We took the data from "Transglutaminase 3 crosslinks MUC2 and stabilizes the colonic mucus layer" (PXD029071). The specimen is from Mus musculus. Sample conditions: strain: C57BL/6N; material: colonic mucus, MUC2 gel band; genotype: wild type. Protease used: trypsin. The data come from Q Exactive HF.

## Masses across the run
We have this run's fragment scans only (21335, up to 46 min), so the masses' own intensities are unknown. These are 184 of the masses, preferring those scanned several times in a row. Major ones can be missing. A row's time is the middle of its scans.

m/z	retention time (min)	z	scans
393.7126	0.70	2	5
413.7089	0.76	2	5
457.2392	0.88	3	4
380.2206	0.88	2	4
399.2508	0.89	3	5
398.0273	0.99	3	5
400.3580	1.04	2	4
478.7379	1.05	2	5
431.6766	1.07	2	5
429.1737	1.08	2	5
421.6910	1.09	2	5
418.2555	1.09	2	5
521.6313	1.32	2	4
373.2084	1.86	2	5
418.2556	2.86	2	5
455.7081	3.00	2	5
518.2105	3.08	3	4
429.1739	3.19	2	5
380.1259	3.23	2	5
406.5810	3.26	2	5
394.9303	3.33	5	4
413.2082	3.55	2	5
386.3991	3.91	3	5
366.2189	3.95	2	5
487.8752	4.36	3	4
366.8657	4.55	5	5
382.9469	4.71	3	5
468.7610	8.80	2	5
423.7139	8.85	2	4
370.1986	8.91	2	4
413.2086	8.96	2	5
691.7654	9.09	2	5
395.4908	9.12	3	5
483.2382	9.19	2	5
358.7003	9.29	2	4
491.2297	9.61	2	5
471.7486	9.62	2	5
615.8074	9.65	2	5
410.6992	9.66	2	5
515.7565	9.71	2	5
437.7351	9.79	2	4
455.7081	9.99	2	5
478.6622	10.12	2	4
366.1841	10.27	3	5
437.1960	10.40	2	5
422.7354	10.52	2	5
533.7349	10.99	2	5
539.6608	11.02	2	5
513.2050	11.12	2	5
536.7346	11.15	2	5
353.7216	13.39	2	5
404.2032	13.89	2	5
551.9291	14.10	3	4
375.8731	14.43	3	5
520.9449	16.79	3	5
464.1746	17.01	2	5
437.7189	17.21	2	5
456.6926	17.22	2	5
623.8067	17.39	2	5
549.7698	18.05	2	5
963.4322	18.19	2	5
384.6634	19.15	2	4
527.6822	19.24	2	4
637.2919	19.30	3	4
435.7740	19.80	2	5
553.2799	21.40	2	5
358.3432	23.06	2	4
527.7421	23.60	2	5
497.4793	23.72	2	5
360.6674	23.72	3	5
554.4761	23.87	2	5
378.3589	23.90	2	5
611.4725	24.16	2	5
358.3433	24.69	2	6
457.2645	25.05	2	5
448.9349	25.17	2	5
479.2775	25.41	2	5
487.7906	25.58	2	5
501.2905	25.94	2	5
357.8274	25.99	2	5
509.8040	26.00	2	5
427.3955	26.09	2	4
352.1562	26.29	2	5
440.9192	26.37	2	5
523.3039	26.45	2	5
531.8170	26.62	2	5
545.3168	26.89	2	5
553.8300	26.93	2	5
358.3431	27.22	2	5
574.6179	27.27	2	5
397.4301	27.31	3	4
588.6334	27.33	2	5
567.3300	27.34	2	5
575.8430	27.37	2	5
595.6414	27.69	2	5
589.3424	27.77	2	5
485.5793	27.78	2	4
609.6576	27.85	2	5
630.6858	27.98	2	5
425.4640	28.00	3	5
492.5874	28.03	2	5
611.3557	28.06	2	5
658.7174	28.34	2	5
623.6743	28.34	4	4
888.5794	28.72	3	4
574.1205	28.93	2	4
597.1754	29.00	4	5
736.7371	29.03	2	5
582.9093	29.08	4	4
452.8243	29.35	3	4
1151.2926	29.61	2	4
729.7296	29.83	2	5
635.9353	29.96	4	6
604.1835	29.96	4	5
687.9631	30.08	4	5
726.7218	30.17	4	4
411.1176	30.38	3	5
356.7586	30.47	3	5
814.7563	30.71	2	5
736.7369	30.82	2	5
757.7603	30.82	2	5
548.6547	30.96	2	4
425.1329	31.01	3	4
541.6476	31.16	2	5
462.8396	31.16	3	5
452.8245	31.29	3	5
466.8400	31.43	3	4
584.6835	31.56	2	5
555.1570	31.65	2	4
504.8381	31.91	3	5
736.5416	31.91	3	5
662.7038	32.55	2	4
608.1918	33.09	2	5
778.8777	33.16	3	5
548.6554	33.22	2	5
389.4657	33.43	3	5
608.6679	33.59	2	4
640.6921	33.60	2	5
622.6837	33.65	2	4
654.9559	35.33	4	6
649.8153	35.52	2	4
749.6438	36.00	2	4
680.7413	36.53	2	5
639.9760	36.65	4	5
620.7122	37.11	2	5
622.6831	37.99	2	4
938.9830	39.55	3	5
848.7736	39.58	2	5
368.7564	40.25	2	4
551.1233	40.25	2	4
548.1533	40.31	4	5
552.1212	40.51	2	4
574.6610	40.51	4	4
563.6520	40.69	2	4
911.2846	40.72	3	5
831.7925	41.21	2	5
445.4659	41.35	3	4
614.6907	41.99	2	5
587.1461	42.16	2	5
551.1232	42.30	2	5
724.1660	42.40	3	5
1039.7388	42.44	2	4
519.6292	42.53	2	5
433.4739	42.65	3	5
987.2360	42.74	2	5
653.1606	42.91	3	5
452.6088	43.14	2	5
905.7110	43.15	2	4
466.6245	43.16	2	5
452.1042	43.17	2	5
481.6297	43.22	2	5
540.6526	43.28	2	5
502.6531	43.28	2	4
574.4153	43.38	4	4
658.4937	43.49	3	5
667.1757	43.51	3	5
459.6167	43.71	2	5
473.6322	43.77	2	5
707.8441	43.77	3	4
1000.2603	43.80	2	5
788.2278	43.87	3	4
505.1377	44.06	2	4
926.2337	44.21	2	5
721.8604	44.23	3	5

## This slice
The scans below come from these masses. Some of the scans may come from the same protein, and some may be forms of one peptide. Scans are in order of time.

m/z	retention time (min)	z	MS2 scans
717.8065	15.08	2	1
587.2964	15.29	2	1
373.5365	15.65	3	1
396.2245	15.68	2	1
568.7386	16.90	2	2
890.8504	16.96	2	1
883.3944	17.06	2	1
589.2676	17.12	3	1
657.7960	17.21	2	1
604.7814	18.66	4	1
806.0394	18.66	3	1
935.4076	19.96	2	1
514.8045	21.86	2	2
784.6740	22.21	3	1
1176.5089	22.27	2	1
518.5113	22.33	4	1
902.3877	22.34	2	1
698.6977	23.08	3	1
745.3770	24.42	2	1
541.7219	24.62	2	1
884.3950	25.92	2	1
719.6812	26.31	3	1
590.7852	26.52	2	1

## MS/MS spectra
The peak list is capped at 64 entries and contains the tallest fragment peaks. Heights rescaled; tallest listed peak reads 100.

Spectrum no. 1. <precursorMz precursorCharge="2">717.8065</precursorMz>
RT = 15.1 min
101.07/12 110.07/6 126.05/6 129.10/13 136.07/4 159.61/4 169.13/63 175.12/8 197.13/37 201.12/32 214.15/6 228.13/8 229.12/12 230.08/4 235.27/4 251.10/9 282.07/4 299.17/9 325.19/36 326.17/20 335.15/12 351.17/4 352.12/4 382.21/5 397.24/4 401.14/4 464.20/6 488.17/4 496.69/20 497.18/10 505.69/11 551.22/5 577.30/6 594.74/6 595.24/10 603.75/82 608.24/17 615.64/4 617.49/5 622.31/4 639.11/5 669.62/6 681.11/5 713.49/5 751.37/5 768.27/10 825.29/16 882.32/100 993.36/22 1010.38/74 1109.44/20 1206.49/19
Candidates, best first: {"DLPVQGGC(cam)GSEC(cam)R": "99%"}
Annotated peaks:
175.12	y(1)+
335.15	y(2)+
464.20	y(3)+
551.22	y(4)+
608.24	y(5)+
768.27	y(6)+
825.29	y(7)+
882.32	y(8)+
1010.38	y(9)+
505.69	y(9)++
1109.44	y(10)+
1206.49	y(11)+
603.75	y(11)++
229.12	b(2)+
326.17	b(3)+
993.36	y(9)-NH3+
496.69	y(9)-H2O++
497.18	y(9)-NH3++
594.74	y(11)-H2O++
595.24	y(11)-NH3++
201.12	a(2)+
169.13	int. PV-CO
197.13	int. PV
228.13	int. VQ
325.19	int. PVQ
101.07	imm Q

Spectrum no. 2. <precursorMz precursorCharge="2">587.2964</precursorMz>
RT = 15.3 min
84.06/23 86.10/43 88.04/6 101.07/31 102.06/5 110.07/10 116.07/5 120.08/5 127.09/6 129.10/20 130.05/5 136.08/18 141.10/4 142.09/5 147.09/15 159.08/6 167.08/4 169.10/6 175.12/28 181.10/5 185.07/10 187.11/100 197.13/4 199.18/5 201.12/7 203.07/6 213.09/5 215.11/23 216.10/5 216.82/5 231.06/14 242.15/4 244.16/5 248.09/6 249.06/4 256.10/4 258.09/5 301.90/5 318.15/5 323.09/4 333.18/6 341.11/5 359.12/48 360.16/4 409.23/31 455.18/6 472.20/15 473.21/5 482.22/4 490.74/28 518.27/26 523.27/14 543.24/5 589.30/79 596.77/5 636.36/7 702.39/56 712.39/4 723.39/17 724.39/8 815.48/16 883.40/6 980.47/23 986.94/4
Candidates, best first: {"DDQLIAGQSAR": "99%"}
Annotated peaks:
175.12	y(1)+
333.18	y(3)+
518.27	y(5)+
589.30	y(6)+
702.39	y(7)+
815.48	y(8)+
231.06	b(2)+
359.12	b(3)+
472.20	b(4)+
341.11	b(3)-H2O+
455.18	b(4)-NH3+
88.04	a(1)+
203.07	a(2)+
242.15	int. IAG
86.10	imm L/I
101.07	imm Q

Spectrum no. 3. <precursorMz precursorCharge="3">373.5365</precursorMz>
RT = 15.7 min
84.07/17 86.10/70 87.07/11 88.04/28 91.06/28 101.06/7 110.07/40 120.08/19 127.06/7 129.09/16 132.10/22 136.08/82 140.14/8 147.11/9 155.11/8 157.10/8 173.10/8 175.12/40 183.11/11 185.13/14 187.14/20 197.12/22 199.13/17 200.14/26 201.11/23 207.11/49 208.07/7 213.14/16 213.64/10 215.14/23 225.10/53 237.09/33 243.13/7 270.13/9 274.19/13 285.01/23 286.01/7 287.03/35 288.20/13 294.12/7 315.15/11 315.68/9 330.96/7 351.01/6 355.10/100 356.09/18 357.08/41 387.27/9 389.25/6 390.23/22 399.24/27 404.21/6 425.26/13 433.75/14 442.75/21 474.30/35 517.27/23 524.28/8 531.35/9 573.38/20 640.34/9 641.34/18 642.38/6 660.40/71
Candidates, best first: {"AYSHSVSLVR": "99%"}
Annotated peaks:
175.12	y(1)+
274.19	y(2)+
387.27	y(3)+
474.30	y(4)+
573.38	y(5)+
660.40	y(6)+
399.24	y(7)++
442.75	y(8)++
524.28	y(9)++
390.23	y(7)-H2O++
433.75	y(8)-H2O++
207.11	a(2)+
86.10	imm L/I
110.07	imm H
136.08	imm Y

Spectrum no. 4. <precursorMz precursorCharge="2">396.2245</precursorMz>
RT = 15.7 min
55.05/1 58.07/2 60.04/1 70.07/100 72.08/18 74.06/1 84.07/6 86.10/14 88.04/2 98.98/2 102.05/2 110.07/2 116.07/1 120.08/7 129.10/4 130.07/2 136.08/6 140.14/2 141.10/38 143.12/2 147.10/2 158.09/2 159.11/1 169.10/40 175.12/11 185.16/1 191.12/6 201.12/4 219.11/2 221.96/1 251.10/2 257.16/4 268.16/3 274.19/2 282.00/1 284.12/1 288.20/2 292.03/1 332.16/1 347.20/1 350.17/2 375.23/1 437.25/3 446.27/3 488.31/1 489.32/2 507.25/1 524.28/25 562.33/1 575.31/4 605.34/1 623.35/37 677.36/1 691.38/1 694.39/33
Candidates, best first: {"PAVSYVR": "99%"}
Annotated peaks:
175.12	y(1)+
274.19	y(2)+
437.25	y(3)+
524.28	y(4)+
623.35	y(5)+
694.39	y(6)+
169.10	b(2)+
268.16	b(3)+
158.09	y(1)-NH3+
257.16	y(2)-NH3+
507.25	y(4)-NH3+
605.34	y(5)-H2O+
677.36	y(6)-NH3+
141.10	a(2)+
251.10	int. SY
332.16	int. VSY-H2O
350.17	int. VSY
60.04	imm S
70.07	imm P
72.08	imm V
136.08	imm Y

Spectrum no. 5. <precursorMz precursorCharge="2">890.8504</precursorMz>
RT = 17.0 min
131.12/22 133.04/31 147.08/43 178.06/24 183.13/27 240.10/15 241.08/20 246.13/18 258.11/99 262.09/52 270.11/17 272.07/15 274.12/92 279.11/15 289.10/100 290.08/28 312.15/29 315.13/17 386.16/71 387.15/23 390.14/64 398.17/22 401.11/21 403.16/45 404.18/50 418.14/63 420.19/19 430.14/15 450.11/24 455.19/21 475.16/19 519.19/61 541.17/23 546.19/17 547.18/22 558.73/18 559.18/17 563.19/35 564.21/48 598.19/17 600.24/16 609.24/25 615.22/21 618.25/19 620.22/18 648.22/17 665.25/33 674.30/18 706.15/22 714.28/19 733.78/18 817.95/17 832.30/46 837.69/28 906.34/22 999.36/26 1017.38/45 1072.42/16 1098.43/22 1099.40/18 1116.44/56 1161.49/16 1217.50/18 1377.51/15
Candidates, best first: {"LC(cam)EC(cam)GPDGQVTC(cam)QEGA": "99%"}
Annotated peaks:
147.08	y(2)+
404.18	y(4)+
564.21	y(5)+
665.25	y(6)+
1161.49	y(11)+
274.12	b(2)+
403.16	b(3)+
563.19	b(4)+
620.22	b(5)+
832.30	b(7)+
1017.38	b(9)+
1116.44	b(10)+
1217.50	b(11)+
1377.51	b(12)+
258.11	y(3)-H2O+
386.16	y(4)-H2O+
387.15	y(4)-NH3+
546.19	y(5)-H2O+
547.18	y(5)-NH3+
648.22	y(6)-NH3+
999.36	b(9)-H2O+
1098.43	b(10)-H2O+
1099.40	b(10)-NH3+
246.13	a(2)+
262.09	int. TC(cam)
270.11	int. GPD
272.07	int. C(cam)E-H2O
289.10	int. C(cam)Q
290.08	int. C(cam)E
315.13	int. QEG
390.14	int. TC(cam)Q
398.17	int. PDGQ
418.14	int. C(cam)QE
430.14	int. C(cam)GPD
450.11	int. C(cam)EC(cam)
475.16	int. C(cam)QEG
519.19	int. TC(cam)QE
133.04	imm C(cam)

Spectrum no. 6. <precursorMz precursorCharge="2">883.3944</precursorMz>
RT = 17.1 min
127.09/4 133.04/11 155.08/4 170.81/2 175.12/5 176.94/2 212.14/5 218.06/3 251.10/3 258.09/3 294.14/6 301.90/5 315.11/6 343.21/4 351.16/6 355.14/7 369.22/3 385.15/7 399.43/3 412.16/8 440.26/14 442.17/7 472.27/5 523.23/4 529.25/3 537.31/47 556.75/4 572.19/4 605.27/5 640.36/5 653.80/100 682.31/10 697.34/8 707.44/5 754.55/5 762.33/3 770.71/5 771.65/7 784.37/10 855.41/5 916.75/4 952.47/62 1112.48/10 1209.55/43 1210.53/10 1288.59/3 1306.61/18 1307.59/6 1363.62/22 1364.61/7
Candidates, best first: {"ELC(cam)GPPC(cam)PASC(cam)PPPAR": "99%"}
Annotated peaks:
175.12	y(1)+
343.21	y(3)+
440.26	y(4)+
537.31	y(5)+
697.34	y(6)+
784.37	y(7)+
855.41	y(8)+
952.47	y(9)+
1112.48	y(10)+
556.75	y(10)++
1209.55	y(11)+
605.27	y(11)++
1306.61	y(12)+
653.80	y(12)++
1363.62	y(13)+
682.31	y(13)++
762.33	y(14)++
1288.59	y(12)-H2O+
385.15	b(3)-H2O+
442.17	b(4)-H2O+
127.09	int. GP-CO
155.08	int. GP
218.06	int. C(cam)G
258.09	int. PC(cam)
315.11	int. C(cam)GP
355.14	int. PPC(cam)
412.16	int. C(cam)GPP
133.04	imm C(cam)

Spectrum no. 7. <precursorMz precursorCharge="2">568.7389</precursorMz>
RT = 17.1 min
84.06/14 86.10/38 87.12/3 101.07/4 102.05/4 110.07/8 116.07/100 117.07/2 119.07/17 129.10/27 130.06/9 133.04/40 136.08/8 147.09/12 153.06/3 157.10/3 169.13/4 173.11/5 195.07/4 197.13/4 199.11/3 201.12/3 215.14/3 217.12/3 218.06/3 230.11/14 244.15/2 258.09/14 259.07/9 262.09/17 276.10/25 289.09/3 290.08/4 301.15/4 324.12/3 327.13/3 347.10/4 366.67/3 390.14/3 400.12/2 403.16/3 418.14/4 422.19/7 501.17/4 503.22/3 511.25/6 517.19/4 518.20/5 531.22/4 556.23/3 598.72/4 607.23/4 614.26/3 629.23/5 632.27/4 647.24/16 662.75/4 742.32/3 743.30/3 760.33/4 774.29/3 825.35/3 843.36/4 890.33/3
Candidates, best first: {"TQAGC(cam)EITC(cam)P": "99%"}
Annotated peaks:
116.07	y(1)+
276.10	y(2)+
230.11	b(2)+
301.15	b(3)+
518.20	b(5)+
647.24	b(6)+
760.33	b(7)+
258.09	y(2)-H2O+
501.17	b(5)-NH3+
629.23	b(6)-H2O+
742.32	b(7)-H2O+
743.30	b(7)-NH3+
843.36	b(8)-H2O+
197.13	int. IT-H2O
215.14	int. IT
218.06	int. GC(cam)
262.09	int. TC(cam)
289.09	int. AGC(cam)
290.08	int. C(cam)E
347.10	int. GC(cam)E
403.16	int. C(cam)EI
418.14	int. AGC(cam)E
86.10	imm L/I
101.07	imm Q
102.05	imm E
133.04	imm C(cam)
117.07	y(1)+ 13C

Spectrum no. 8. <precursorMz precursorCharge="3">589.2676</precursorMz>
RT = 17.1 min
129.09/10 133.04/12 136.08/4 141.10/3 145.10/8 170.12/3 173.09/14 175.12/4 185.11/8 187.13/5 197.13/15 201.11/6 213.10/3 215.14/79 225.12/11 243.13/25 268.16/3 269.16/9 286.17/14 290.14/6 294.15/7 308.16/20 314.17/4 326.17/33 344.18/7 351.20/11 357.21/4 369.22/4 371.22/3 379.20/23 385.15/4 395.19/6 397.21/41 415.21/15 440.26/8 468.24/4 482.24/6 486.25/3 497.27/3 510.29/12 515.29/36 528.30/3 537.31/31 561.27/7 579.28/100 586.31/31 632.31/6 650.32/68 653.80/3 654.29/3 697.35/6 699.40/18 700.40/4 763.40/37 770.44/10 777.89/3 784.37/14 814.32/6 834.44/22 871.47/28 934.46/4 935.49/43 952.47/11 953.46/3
Same neutral mass as scan 6, in a different charge state and at about the same time. Recurring here: that scan's y(1)+, y(4)+, y(5)+, y(6)+, y(7)+, y(9)+ and y(12)++.
Candidates, best first: {"ELC(cam)GPPC(cam)PASC(cam)PPPAR": "99%"}
Annotated peaks:
175.12	y(1)+
440.26	y(4)+
537.31	y(5)+
269.16	y(5)++
697.35	y(6)+
784.37	y(7)+
952.47	y(9)+
653.80	y(12)++
243.13	b(2)+
654.29	b(6)+
814.32	b(7)+
934.46	y(9)-H2O+
225.12	b(2)-H2O+
385.15	b(3)-H2O+
215.14	a(2)+
133.04	imm C(cam)

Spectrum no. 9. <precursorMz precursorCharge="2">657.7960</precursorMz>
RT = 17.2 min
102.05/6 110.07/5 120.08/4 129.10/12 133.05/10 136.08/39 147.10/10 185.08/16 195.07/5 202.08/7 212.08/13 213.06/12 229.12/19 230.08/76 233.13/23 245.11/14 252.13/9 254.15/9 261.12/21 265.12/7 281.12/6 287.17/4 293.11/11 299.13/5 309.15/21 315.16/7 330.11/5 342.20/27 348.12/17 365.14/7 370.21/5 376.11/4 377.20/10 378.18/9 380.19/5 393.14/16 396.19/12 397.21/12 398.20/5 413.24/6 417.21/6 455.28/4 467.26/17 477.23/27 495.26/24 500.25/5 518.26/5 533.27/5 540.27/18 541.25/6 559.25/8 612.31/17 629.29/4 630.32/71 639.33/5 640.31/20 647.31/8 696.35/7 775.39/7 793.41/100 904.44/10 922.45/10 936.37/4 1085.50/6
Candidates, best first: {"DNYEPGVYTEK": "99%"}
Annotated peaks:
377.20	y(3)+
540.27	y(4)+
639.33	y(5)+
696.35	y(6)+
793.41	y(7)+
397.21	y(7)++
922.45	y(8)+
230.08	b(2)+
393.14	b(3)+
129.10	y(1)-H2O+
775.39	y(7)-H2O+
904.44	y(8)-H2O+
376.11	b(3)-NH3+
202.08	a(2)+
365.14	a(3)+
254.15	int. PGV
417.21	int. PGVY
518.26	int. PGVYT
647.31	int. PGVYTE
102.05	imm E
136.08	imm Y

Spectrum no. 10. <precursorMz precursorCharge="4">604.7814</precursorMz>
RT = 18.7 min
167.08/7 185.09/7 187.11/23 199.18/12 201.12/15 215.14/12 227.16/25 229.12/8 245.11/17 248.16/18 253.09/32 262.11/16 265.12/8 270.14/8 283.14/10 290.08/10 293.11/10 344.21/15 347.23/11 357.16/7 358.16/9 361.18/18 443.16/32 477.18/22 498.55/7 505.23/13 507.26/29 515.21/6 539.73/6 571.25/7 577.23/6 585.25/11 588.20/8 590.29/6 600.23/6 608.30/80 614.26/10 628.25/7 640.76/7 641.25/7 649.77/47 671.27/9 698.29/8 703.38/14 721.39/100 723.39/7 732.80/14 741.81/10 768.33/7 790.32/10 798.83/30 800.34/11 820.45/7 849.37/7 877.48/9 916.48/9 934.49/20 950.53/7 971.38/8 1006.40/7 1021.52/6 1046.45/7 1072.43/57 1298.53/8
Candidates, best first: {"DHSC(cam)KPGQVC(cam)EPSGGVLTC(cam)VTK": "99%"}
Annotated peaks:
248.16	y(2)+
347.23	y(3)+
507.26	y(4)+
608.30	y(5)+
721.39	y(6)+
820.45	y(7)+
877.48	y(8)+
1021.52	y(10)+
253.09	b(2)+
628.25	b(5)+
505.23	b(9)++
585.25	b(10)++
1298.53	b(11)+
649.77	b(11)++
698.29	b(12)++
741.81	b(13)++
798.83	b(15)++
590.29	y(5)-H2O+
703.38	y(6)-H2O+
916.48	y(9)-H2O+
640.76	b(11)-H2O++
641.25	b(11)-NH3++
732.80	b(13)-H2O++
790.32	b(15)-NH3++
167.08	int. PS-H2O
185.09	int. PS
201.12	int. VT
215.14	int. LT
283.14	int. PGQ
290.08	int. C(cam)E

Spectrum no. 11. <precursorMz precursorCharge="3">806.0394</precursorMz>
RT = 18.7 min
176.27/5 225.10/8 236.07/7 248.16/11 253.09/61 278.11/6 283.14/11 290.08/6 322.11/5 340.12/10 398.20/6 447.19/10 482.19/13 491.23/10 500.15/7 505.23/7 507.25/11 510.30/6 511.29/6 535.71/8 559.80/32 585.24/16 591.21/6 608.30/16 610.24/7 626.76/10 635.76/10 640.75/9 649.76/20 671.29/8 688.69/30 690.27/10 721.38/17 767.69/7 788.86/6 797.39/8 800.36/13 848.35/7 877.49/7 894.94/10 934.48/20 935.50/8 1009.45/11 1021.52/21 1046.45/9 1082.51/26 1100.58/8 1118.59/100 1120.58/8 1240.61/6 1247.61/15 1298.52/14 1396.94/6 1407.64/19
The same neutral mass as scan 10, in a different charge state and at about the same time. Recurring here: scan 10's b(11)+, b(11)++, y(2)+, y(4)+, y(5)+, y(6)+, y(8)+ and y(10)+.
Candidates, best first: {"DHSC(cam)KPGQVC(cam)EPSGGVLTC(cam)VTK": "99%"}
Annotated peaks:
248.16	y(2)+
507.25	y(4)+
608.30	y(5)+
721.38	y(6)+
877.49	y(8)+
934.48	y(9)+
1021.52	y(10)+
1118.59	y(11)+
559.80	y(11)++
1247.61	y(12)+
1407.64	y(13)+
894.94	y(17)++
1082.51	y(20)++
253.09	b(2)+
340.12	b(3)+
500.15	b(4)+
1009.45	b(9)+
505.23	b(9)++
585.24	b(10)++
1298.52	b(11)+
649.76	b(11)++
848.35	b(16)++
1100.58	y(11)-H2O+
322.11	b(3)-H2O+
610.24	b(5)-H2O+
447.19	b(8)-NH3++
640.75	b(11)-H2O++
225.10	a(2)+
800.36	p-NH3+++
283.14	int. PGQ
290.08	int. C(cam)E
398.20	int. PSGGV

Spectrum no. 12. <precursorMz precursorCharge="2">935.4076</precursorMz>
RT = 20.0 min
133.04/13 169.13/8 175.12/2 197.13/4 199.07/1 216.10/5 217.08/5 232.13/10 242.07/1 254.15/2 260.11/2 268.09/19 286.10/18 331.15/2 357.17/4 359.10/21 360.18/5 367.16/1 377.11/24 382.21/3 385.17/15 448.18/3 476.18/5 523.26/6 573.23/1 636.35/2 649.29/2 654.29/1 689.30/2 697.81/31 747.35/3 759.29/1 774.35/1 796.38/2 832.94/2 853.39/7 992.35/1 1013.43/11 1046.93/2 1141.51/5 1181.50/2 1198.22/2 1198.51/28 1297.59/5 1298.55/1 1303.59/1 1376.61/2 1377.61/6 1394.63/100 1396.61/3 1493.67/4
Candidates, best first: {"DTC(cam)VPVGQC(cam)GC(cam)LYQGR": "99%"}
Annotated peaks:
175.12	y(1)+
523.26	y(4)+
636.35	y(5)+
796.38	y(6)+
853.39	y(7)+
1013.43	y(8)+
1141.51	y(9)+
1198.51	y(10)+
1297.59	y(11)+
649.29	y(11)++
1394.63	y(12)+
697.81	y(12)++
1493.67	y(13)+
747.35	y(13)++
217.08	b(2)+
377.11	b(3)+
476.18	b(4)+
573.23	b(5)+
1181.50	y(10)-NH3+
1377.61	y(12)-NH3+
689.30	y(12)-NH3++
199.07	b(2)-H2O+
359.10	b(3)-H2O+
654.29	b(6)-H2O+
448.18	a(4)+
169.13	int. VP-CO
197.13	int. VP
254.15	int. PVG
260.11	int. C(cam)V
382.21	int. PVGQ
133.04	imm C(cam)

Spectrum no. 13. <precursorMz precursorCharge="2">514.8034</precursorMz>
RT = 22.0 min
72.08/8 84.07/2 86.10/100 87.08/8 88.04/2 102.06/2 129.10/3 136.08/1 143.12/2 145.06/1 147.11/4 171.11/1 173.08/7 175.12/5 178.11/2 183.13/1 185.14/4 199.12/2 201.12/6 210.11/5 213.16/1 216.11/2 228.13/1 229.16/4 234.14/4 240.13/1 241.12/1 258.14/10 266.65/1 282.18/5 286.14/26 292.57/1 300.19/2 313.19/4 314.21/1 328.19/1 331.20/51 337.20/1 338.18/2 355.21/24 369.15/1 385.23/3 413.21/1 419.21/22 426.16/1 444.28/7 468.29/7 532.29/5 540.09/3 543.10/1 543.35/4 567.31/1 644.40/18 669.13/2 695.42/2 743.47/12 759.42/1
Candidates, best first: {"DGLVTVIPSK": "99%"}
Annotated peaks:
147.11	y(1)+
234.14	y(2)+
331.20	y(3)+
444.28	y(4)+
543.35	y(5)+
644.40	y(6)+
743.47	y(7)+
286.14	b(3)+
129.10	y(1)-H2O+
567.31	b(6)-H2O+
88.04	a(1)+
145.06	a(2)+
258.14	a(3)+
143.12	int. GL-CO
171.11	int. GL
201.12	int. VT
213.16	int. LV
282.18	int. VTV-H2O
300.19	int. VTV
314.21	int. LVT
72.08	imm V
86.10	imm L/I

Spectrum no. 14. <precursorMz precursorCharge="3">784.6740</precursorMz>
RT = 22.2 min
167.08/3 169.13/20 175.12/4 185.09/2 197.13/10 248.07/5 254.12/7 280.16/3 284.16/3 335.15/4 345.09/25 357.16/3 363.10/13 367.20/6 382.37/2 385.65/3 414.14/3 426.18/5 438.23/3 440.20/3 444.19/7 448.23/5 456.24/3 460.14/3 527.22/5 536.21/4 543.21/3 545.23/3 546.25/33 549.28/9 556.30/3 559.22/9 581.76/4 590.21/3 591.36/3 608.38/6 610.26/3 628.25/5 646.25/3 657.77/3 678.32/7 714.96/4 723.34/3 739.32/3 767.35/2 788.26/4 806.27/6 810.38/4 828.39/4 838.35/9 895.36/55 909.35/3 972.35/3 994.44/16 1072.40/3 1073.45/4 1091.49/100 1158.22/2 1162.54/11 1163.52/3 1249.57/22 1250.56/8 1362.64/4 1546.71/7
Candidates, best first: {"DSC(cam)PVSC(cam)PSLSAPVGC(cam)ETIC(cam)R": "99%"}
Annotated peaks:
175.12	y(1)+
335.15	y(2)+
448.23	y(3)+
549.28	y(4)+
678.32	y(5)+
838.35	y(6)+
895.36	y(7)+
994.44	y(8)+
1091.49	y(9)+
546.25	y(9)++
1162.54	y(10)+
581.76	y(10)++
1249.57	y(11)+
1362.64	y(12)+
1546.71	y(14)+
363.10	b(3)+
460.14	b(4)+
559.22	b(5)+
646.25	b(6)+
806.27	b(7)+
345.09	b(3)-H2O+
788.26	b(7)-H2O+
972.35	b(9)-H2O+
167.08	int. PS-H2O
169.13	int. PV-CO
185.09	int. PS
197.13	int. PV
248.07	int. SC(cam)
284.16	int. PVS
444.19	int. SC(cam)PV
456.24	int. PSLSA

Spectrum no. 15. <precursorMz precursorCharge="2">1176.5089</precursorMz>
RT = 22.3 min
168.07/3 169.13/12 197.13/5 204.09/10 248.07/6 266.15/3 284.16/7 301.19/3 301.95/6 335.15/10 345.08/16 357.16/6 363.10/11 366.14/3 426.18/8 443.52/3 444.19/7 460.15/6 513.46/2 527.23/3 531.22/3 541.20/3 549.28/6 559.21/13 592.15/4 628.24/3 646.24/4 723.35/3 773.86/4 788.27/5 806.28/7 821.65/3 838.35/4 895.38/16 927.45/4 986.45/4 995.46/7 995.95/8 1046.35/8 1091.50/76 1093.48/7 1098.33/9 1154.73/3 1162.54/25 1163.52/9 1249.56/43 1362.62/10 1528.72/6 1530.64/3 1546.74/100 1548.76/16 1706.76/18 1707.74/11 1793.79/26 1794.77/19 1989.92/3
Same neutral mass as scan 14, at another charge and at about the same time. Recurring here: scan 14's y(2)+, y(4)+, y(6)+, y(7)+, y(9)+, y(10)+, y(11)+ and y(14)+.
Candidates, best first: {"DSC(cam)PVSC(cam)PSLSAPVGC(cam)ETIC(cam)R": "99%"}
Annotated peaks:
335.15	y(2)+
549.28	y(4)+
838.35	y(6)+
895.38	y(7)+
1091.50	y(9)+
1162.54	y(10)+
1249.56	y(11)+
1546.74	y(14)+
773.86	y(14)++
1706.76	y(15)+
1793.79	y(16)+
1989.92	y(18)+
995.46	y(18)++
363.10	b(3)+
460.15	b(4)+
559.21	b(5)+
646.24	b(6)+
806.28	b(7)+
1528.72	y(14)-H2O+
986.45	y(18)-H2O++
345.08	b(3)-H2O+
541.20	b(5)-H2O+
628.24	b(6)-H2O+
788.27	b(7)-H2O+
169.13	int. PV-CO
197.13	int. PV
248.07	int. SC(cam)
266.15	int. PVS-H2O
284.16	int. PVS
357.16	int. C(cam)PV
444.19	int. SC(cam)PV

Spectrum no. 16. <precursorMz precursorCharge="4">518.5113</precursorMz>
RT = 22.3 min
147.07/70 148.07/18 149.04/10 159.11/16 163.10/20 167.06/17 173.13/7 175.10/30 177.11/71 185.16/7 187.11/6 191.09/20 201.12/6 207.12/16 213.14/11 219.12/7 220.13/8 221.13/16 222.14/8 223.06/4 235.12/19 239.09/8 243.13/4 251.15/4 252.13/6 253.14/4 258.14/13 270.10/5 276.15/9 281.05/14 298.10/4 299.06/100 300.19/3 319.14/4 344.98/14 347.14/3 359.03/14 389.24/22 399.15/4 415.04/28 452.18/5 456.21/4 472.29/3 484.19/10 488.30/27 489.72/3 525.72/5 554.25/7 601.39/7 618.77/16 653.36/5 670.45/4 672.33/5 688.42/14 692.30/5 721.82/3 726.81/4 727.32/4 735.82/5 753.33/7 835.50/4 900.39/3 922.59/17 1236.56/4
Candidates, best first: {"SVC(cam)HPKPGDEEFSIVLEK": "99%"}
Annotated peaks:
276.15	y(2)+
389.24	y(3)+
488.30	y(4)+
601.39	y(5)+
688.42	y(6)+
835.50	y(7)+
187.11	b(2)+
347.14	b(3)+
484.19	b(4)+
489.72	b(9)++
554.25	b(10)++
618.77	b(11)++
692.30	b(12)++
735.82	b(13)++
258.14	y(2)-H2O+
726.81	b(13)-H2O++
159.11	a(2)+
319.14	a(3)+
270.10	int. PGD
300.19	int. SIV
399.15	int. PGDE

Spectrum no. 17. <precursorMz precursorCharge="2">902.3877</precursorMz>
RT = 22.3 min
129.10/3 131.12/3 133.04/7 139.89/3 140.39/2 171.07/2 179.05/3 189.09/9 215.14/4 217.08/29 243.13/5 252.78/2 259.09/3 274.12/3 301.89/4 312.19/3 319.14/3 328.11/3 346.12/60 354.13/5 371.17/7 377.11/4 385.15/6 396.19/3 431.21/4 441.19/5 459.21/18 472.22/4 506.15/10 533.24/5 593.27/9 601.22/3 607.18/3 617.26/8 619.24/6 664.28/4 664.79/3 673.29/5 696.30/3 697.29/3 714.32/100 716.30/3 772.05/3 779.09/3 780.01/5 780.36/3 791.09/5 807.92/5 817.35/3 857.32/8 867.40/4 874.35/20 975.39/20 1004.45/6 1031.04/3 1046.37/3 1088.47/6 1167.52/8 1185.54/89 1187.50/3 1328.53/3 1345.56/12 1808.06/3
Candidates, best first: {"SEELC(cam)PLTC(cam)PPNSHY": "99%"}
Annotated peaks:
319.14	y(2)+
617.26	y(5)+
714.32	y(6)+
874.35	y(7)+
975.39	y(8)+
1088.47	y(9)+
1185.54	y(10)+
593.27	y(10)++
1345.56	y(11)+
673.29	y(11)++
217.08	b(2)+
346.12	b(3)+
459.21	b(4)+
619.24	b(5)+
1187.50	b(10)+
696.30	y(6)-H2O+
697.29	y(6)-NH3+
857.32	y(7)-NH3+
1167.52	y(10)-H2O+
1328.53	y(11)-NH3+
664.28	y(11)-H2O++
328.11	b(3)-H2O+
441.19	b(4)-H2O+
601.22	b(5)-H2O+
189.09	a(2)+
215.14	int. LT
243.13	int. EL
259.09	int. EE
274.12	int. LC(cam)
312.19	int. PLT
371.17	int. LC(cam)P
396.19	int. PPNS
472.22	int. C(cam)PLT
533.24	int. PPNSH
133.04	imm C(cam)

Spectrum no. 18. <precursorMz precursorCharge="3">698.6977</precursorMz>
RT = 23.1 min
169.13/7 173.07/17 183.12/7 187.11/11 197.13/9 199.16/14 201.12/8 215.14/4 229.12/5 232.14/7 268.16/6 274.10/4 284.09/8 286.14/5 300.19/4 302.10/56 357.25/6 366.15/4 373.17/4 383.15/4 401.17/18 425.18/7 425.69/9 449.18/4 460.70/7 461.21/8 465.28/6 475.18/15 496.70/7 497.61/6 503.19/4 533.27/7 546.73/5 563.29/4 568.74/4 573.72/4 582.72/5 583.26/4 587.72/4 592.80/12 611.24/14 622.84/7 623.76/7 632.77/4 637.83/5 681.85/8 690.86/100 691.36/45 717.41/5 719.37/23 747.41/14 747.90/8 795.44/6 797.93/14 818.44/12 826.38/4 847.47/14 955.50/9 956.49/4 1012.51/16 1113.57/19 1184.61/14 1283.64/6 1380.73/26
Candidates, best first: {"DGEVVTLPVATGHVSVTAEGR": "99%"}
Annotated peaks:
232.14	y(2)+
533.27	y(5)+
719.37	y(7)+
818.44	y(8)+
955.50	y(9)+
1012.51	y(10)+
1113.57	y(11)+
1184.61	y(12)+
592.80	y(12)++
1380.73	y(14)+
690.86	y(14)++
747.41	y(15)++
797.93	y(16)++
847.47	y(17)++
302.10	b(3)+
401.17	b(4)+
681.85	y(14)-H2O++
284.09	b(3)-H2O+
383.15	b(4)-H2O+
583.26	b(6)-H2O+
274.10	a(3)+
373.17	a(4)+
169.13	int. PV-CO
197.13	int. PV
201.12	int. VT
215.14	int. TL
229.12	int. EV
268.16	int. PVA
286.14	int. GEV
300.19	int. VVT

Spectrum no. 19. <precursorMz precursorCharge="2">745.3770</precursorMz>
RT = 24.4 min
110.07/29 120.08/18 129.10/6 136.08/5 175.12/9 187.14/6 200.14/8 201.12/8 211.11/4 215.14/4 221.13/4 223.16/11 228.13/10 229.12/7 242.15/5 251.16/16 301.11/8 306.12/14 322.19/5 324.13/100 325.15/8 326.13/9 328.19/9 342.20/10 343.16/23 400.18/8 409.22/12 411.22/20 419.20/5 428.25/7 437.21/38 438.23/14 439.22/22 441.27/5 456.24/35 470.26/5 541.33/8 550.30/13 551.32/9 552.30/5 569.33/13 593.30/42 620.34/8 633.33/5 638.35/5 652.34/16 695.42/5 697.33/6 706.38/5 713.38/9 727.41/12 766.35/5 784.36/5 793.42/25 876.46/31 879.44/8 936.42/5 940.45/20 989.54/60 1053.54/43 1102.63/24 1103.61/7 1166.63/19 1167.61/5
Candidates, best first: {"DAHILM(ox)SIPSSFR": "99%"}
Annotated peaks:
175.12	y(1)+
322.19	y(2)+
409.22	y(3)+
593.30	y(5)+
706.38	y(6)+
793.42	y(7)+
940.45	y(8)+
1053.54	y(9)+
1166.63	y(10)+
652.34	y(11)++
324.13	b(3)+
437.21	b(4)+
550.30	b(5)+
697.33	b(6)+
784.36	b(7)+
876.46	y(8)-CH4SO+
989.54	y(9)-CH4SO+
1102.63	y(10)-CH4SO+
620.34	y(11)-CH4SO++
306.12	b(3)-H2O+
419.20	b(4)-H2O+
633.33	b(6)-CH4SO+
766.35	b(7)-H2O+
879.44	b(8)-H2O+
713.38	p-CH4SO++
201.12	int. SI
110.07	imm H
120.08	imm F

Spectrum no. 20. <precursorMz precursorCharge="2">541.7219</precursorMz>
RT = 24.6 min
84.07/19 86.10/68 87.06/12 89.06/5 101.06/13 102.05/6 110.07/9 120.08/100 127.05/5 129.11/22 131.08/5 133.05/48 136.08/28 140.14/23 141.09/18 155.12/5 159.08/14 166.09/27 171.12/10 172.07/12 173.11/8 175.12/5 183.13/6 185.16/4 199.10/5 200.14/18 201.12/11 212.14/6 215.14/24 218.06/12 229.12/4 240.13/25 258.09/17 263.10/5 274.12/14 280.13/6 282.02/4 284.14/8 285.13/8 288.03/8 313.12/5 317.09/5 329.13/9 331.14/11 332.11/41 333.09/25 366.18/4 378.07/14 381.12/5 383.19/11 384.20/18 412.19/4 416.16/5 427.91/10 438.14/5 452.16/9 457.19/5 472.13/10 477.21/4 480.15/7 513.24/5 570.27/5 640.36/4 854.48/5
Candidates, best first: unassigned

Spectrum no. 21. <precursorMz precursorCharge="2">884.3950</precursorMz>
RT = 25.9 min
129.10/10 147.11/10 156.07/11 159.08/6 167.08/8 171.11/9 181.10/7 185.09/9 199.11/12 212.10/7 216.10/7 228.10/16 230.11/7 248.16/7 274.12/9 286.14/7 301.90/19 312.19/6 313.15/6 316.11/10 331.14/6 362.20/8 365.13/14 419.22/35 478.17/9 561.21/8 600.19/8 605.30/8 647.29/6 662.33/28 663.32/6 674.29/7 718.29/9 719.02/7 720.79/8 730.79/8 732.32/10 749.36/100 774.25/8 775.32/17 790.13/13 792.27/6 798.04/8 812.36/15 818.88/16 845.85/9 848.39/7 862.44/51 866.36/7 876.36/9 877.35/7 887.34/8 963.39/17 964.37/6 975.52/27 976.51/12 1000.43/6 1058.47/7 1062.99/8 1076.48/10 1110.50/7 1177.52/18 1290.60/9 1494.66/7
Candidates, best first: {"LC(cam)GM(ox)LTLSTGPFSAC(cam)H": "99%"}
Annotated peaks:
156.07	y(1)+
316.11	y(2)+
718.29	y(6)+
775.32	y(7)+
876.36	y(8)+
963.39	y(9)+
1076.48	y(10)+
1177.52	y(11)+
1290.60	y(12)+
1494.66	y(14)+
274.12	b(2)+
331.14	b(3)+
478.17	b(4)+
1058.47	y(10)-H2O+
674.29	b(6)-H2O+

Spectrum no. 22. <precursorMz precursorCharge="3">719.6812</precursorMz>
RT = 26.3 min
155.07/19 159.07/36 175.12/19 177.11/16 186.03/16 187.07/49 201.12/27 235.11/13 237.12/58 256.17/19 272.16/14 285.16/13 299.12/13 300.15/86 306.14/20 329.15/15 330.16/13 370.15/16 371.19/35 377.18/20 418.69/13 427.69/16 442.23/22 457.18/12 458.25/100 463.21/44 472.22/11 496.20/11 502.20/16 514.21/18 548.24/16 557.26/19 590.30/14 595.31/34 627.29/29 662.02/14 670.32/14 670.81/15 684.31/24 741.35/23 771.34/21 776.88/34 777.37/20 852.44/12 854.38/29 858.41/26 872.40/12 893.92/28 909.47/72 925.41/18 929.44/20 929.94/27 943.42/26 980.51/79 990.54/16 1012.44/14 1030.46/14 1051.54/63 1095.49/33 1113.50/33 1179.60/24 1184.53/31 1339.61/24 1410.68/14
Candidates, best first: {"DALAAYAAAC(cam)QAAGGTVHPWR": "99%"}
Annotated peaks:
175.12	y(1)+
458.25	y(3)+
595.31	y(4)+
852.44	y(7)+
909.47	y(8)+
980.51	y(9)+
1051.54	y(10)+
1179.60	y(11)+
590.30	y(11)++
1339.61	y(12)+
670.32	y(12)++
1410.68	y(13)+
741.35	y(14)++
776.88	y(15)++
858.41	y(16)++
893.92	y(17)++
929.44	y(18)++
187.07	b(2)+
300.15	b(3)+
371.19	b(4)+
442.23	b(5)+
272.16	a(3)+
201.12	int. TV
235.11	int. AY
256.17	int. ALA
306.14	int. AAY
377.18	int. AAYA
670.81	y(12)++ 13C
929.94	y(18)++ 13C

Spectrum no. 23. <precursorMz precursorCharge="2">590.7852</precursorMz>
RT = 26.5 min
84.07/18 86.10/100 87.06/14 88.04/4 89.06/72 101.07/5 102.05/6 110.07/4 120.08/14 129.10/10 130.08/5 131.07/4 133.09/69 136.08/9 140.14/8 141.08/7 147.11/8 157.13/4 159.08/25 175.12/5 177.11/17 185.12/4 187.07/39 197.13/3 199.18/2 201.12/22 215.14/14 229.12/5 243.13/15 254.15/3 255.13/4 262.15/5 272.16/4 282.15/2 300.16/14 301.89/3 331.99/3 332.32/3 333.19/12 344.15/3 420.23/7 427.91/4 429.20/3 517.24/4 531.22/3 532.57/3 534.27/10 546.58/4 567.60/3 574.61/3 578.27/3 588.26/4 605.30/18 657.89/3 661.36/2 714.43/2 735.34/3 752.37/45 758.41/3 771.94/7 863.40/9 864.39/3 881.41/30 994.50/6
Candidates, best first: {"DALEFANSWK": "99%"}
Annotated peaks:
147.11	y(1)+
420.23	y(3)+
534.27	y(4)+
605.30	y(5)+
752.37	y(6)+
881.41	y(7)+
994.50	y(8)+
187.07	b(2)+
300.16	b(3)+
429.20	b(4)+
129.10	y(1)-H2O+
517.24	y(4)-NH3+
735.34	y(6)-NH3+
863.40	y(7)-H2O+
864.39	y(7)-NH3+
282.15	b(3)-H2O+
88.04	a(1)+
159.08	a(2)+
272.16	a(3)+
215.14	int. LE-CO
243.13	int. LE
86.10	imm L/I
102.05	imm E
120.08	imm F

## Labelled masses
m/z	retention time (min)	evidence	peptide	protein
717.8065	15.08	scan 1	DLPVQGGC(cam)GSEC(cam)R	Fcgbp
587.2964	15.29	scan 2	DDQLIAGQSAR	Ctnna1 (or a close relative)
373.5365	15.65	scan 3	AYSHSVSLVR	Fcgbp
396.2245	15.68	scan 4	PAVSYVR	Fcgbp
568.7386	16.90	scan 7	TQAGC(cam)EITC(cam)P	Fcgbp
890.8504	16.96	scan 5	LC(cam)EC(cam)GPDGQVTC(cam)QEGA	Fcgbp
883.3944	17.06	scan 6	ELC(cam)GPPC(cam)PASC(cam)PPPAR	Fcgbp
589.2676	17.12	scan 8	ELC(cam)GPPC(cam)PASC(cam)PPPAR	Fcgbp
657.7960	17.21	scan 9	DNYEPGVYTEK	Ctnna1
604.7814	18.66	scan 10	DHSC(cam)KPGQVC(cam)EPSGGVLTC(cam)VTK	Fcgbp
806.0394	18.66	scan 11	DHSC(cam)KPGQVC(cam)EPSGGVLTC(cam)VTK	Fcgbp
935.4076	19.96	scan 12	DTC(cam)VPVGQC(cam)GC(cam)LYQGR	Fcgbp
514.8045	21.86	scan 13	DGLVTVIPSK	Fcgbp
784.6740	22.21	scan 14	DSC(cam)PVSC(cam)PSLSAPVGC(cam)ETIC(cam)R	Fcgbp
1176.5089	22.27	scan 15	DSC(cam)PVSC(cam)PSLSAPVGC(cam)ETIC(cam)R	Fcgbp
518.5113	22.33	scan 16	SVC(cam)HPKPGDEEFSIVLEK	Fcgbp
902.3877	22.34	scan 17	SEELC(cam)PLTC(cam)PPNSHY	Fcgbp
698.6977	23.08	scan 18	DGEVVTLPVATGHVSVTAEGR	Fcgbp
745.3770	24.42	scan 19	DAHILM(ox)SIPSSFR	Fcgbp
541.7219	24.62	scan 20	not assigned	-
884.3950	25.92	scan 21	LC(cam)GM(ox)LTLSTGPFSAC(cam)H	Fcgbp
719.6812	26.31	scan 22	DALAAYAAAC(cam)QAAGGTVHPWR	Fcgbp
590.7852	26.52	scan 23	DALEFANSWK	Fcgbp

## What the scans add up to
- Scans 1, 3, 4, 5, 6, 7, 8, 10, 11, 12, 13, 14, 15, 16, 17, 18, 19, 21, 22 and 23: 17 peptides of Mucin-2 (Fcgbp, E9Q9C6). These scans cover residues 119-128, 216-225, 257-272, 691-726, 739-751, 1201-1222, 1307-1313, 1522-1531, 1537-1552, 1928-1948, 1962-1977, 1994-2009, 2062-2079, 2108-2128, 2145-2157 and 2478-2487 of its 2583 residues.
- Scans 2 and 9: 2 peptides of Catenin alpha-1 (Ctnna1, P26231). These scans cover residues 561-571 and 660-670 of its 906 residues. 1 of the peptides could also come from a close relative.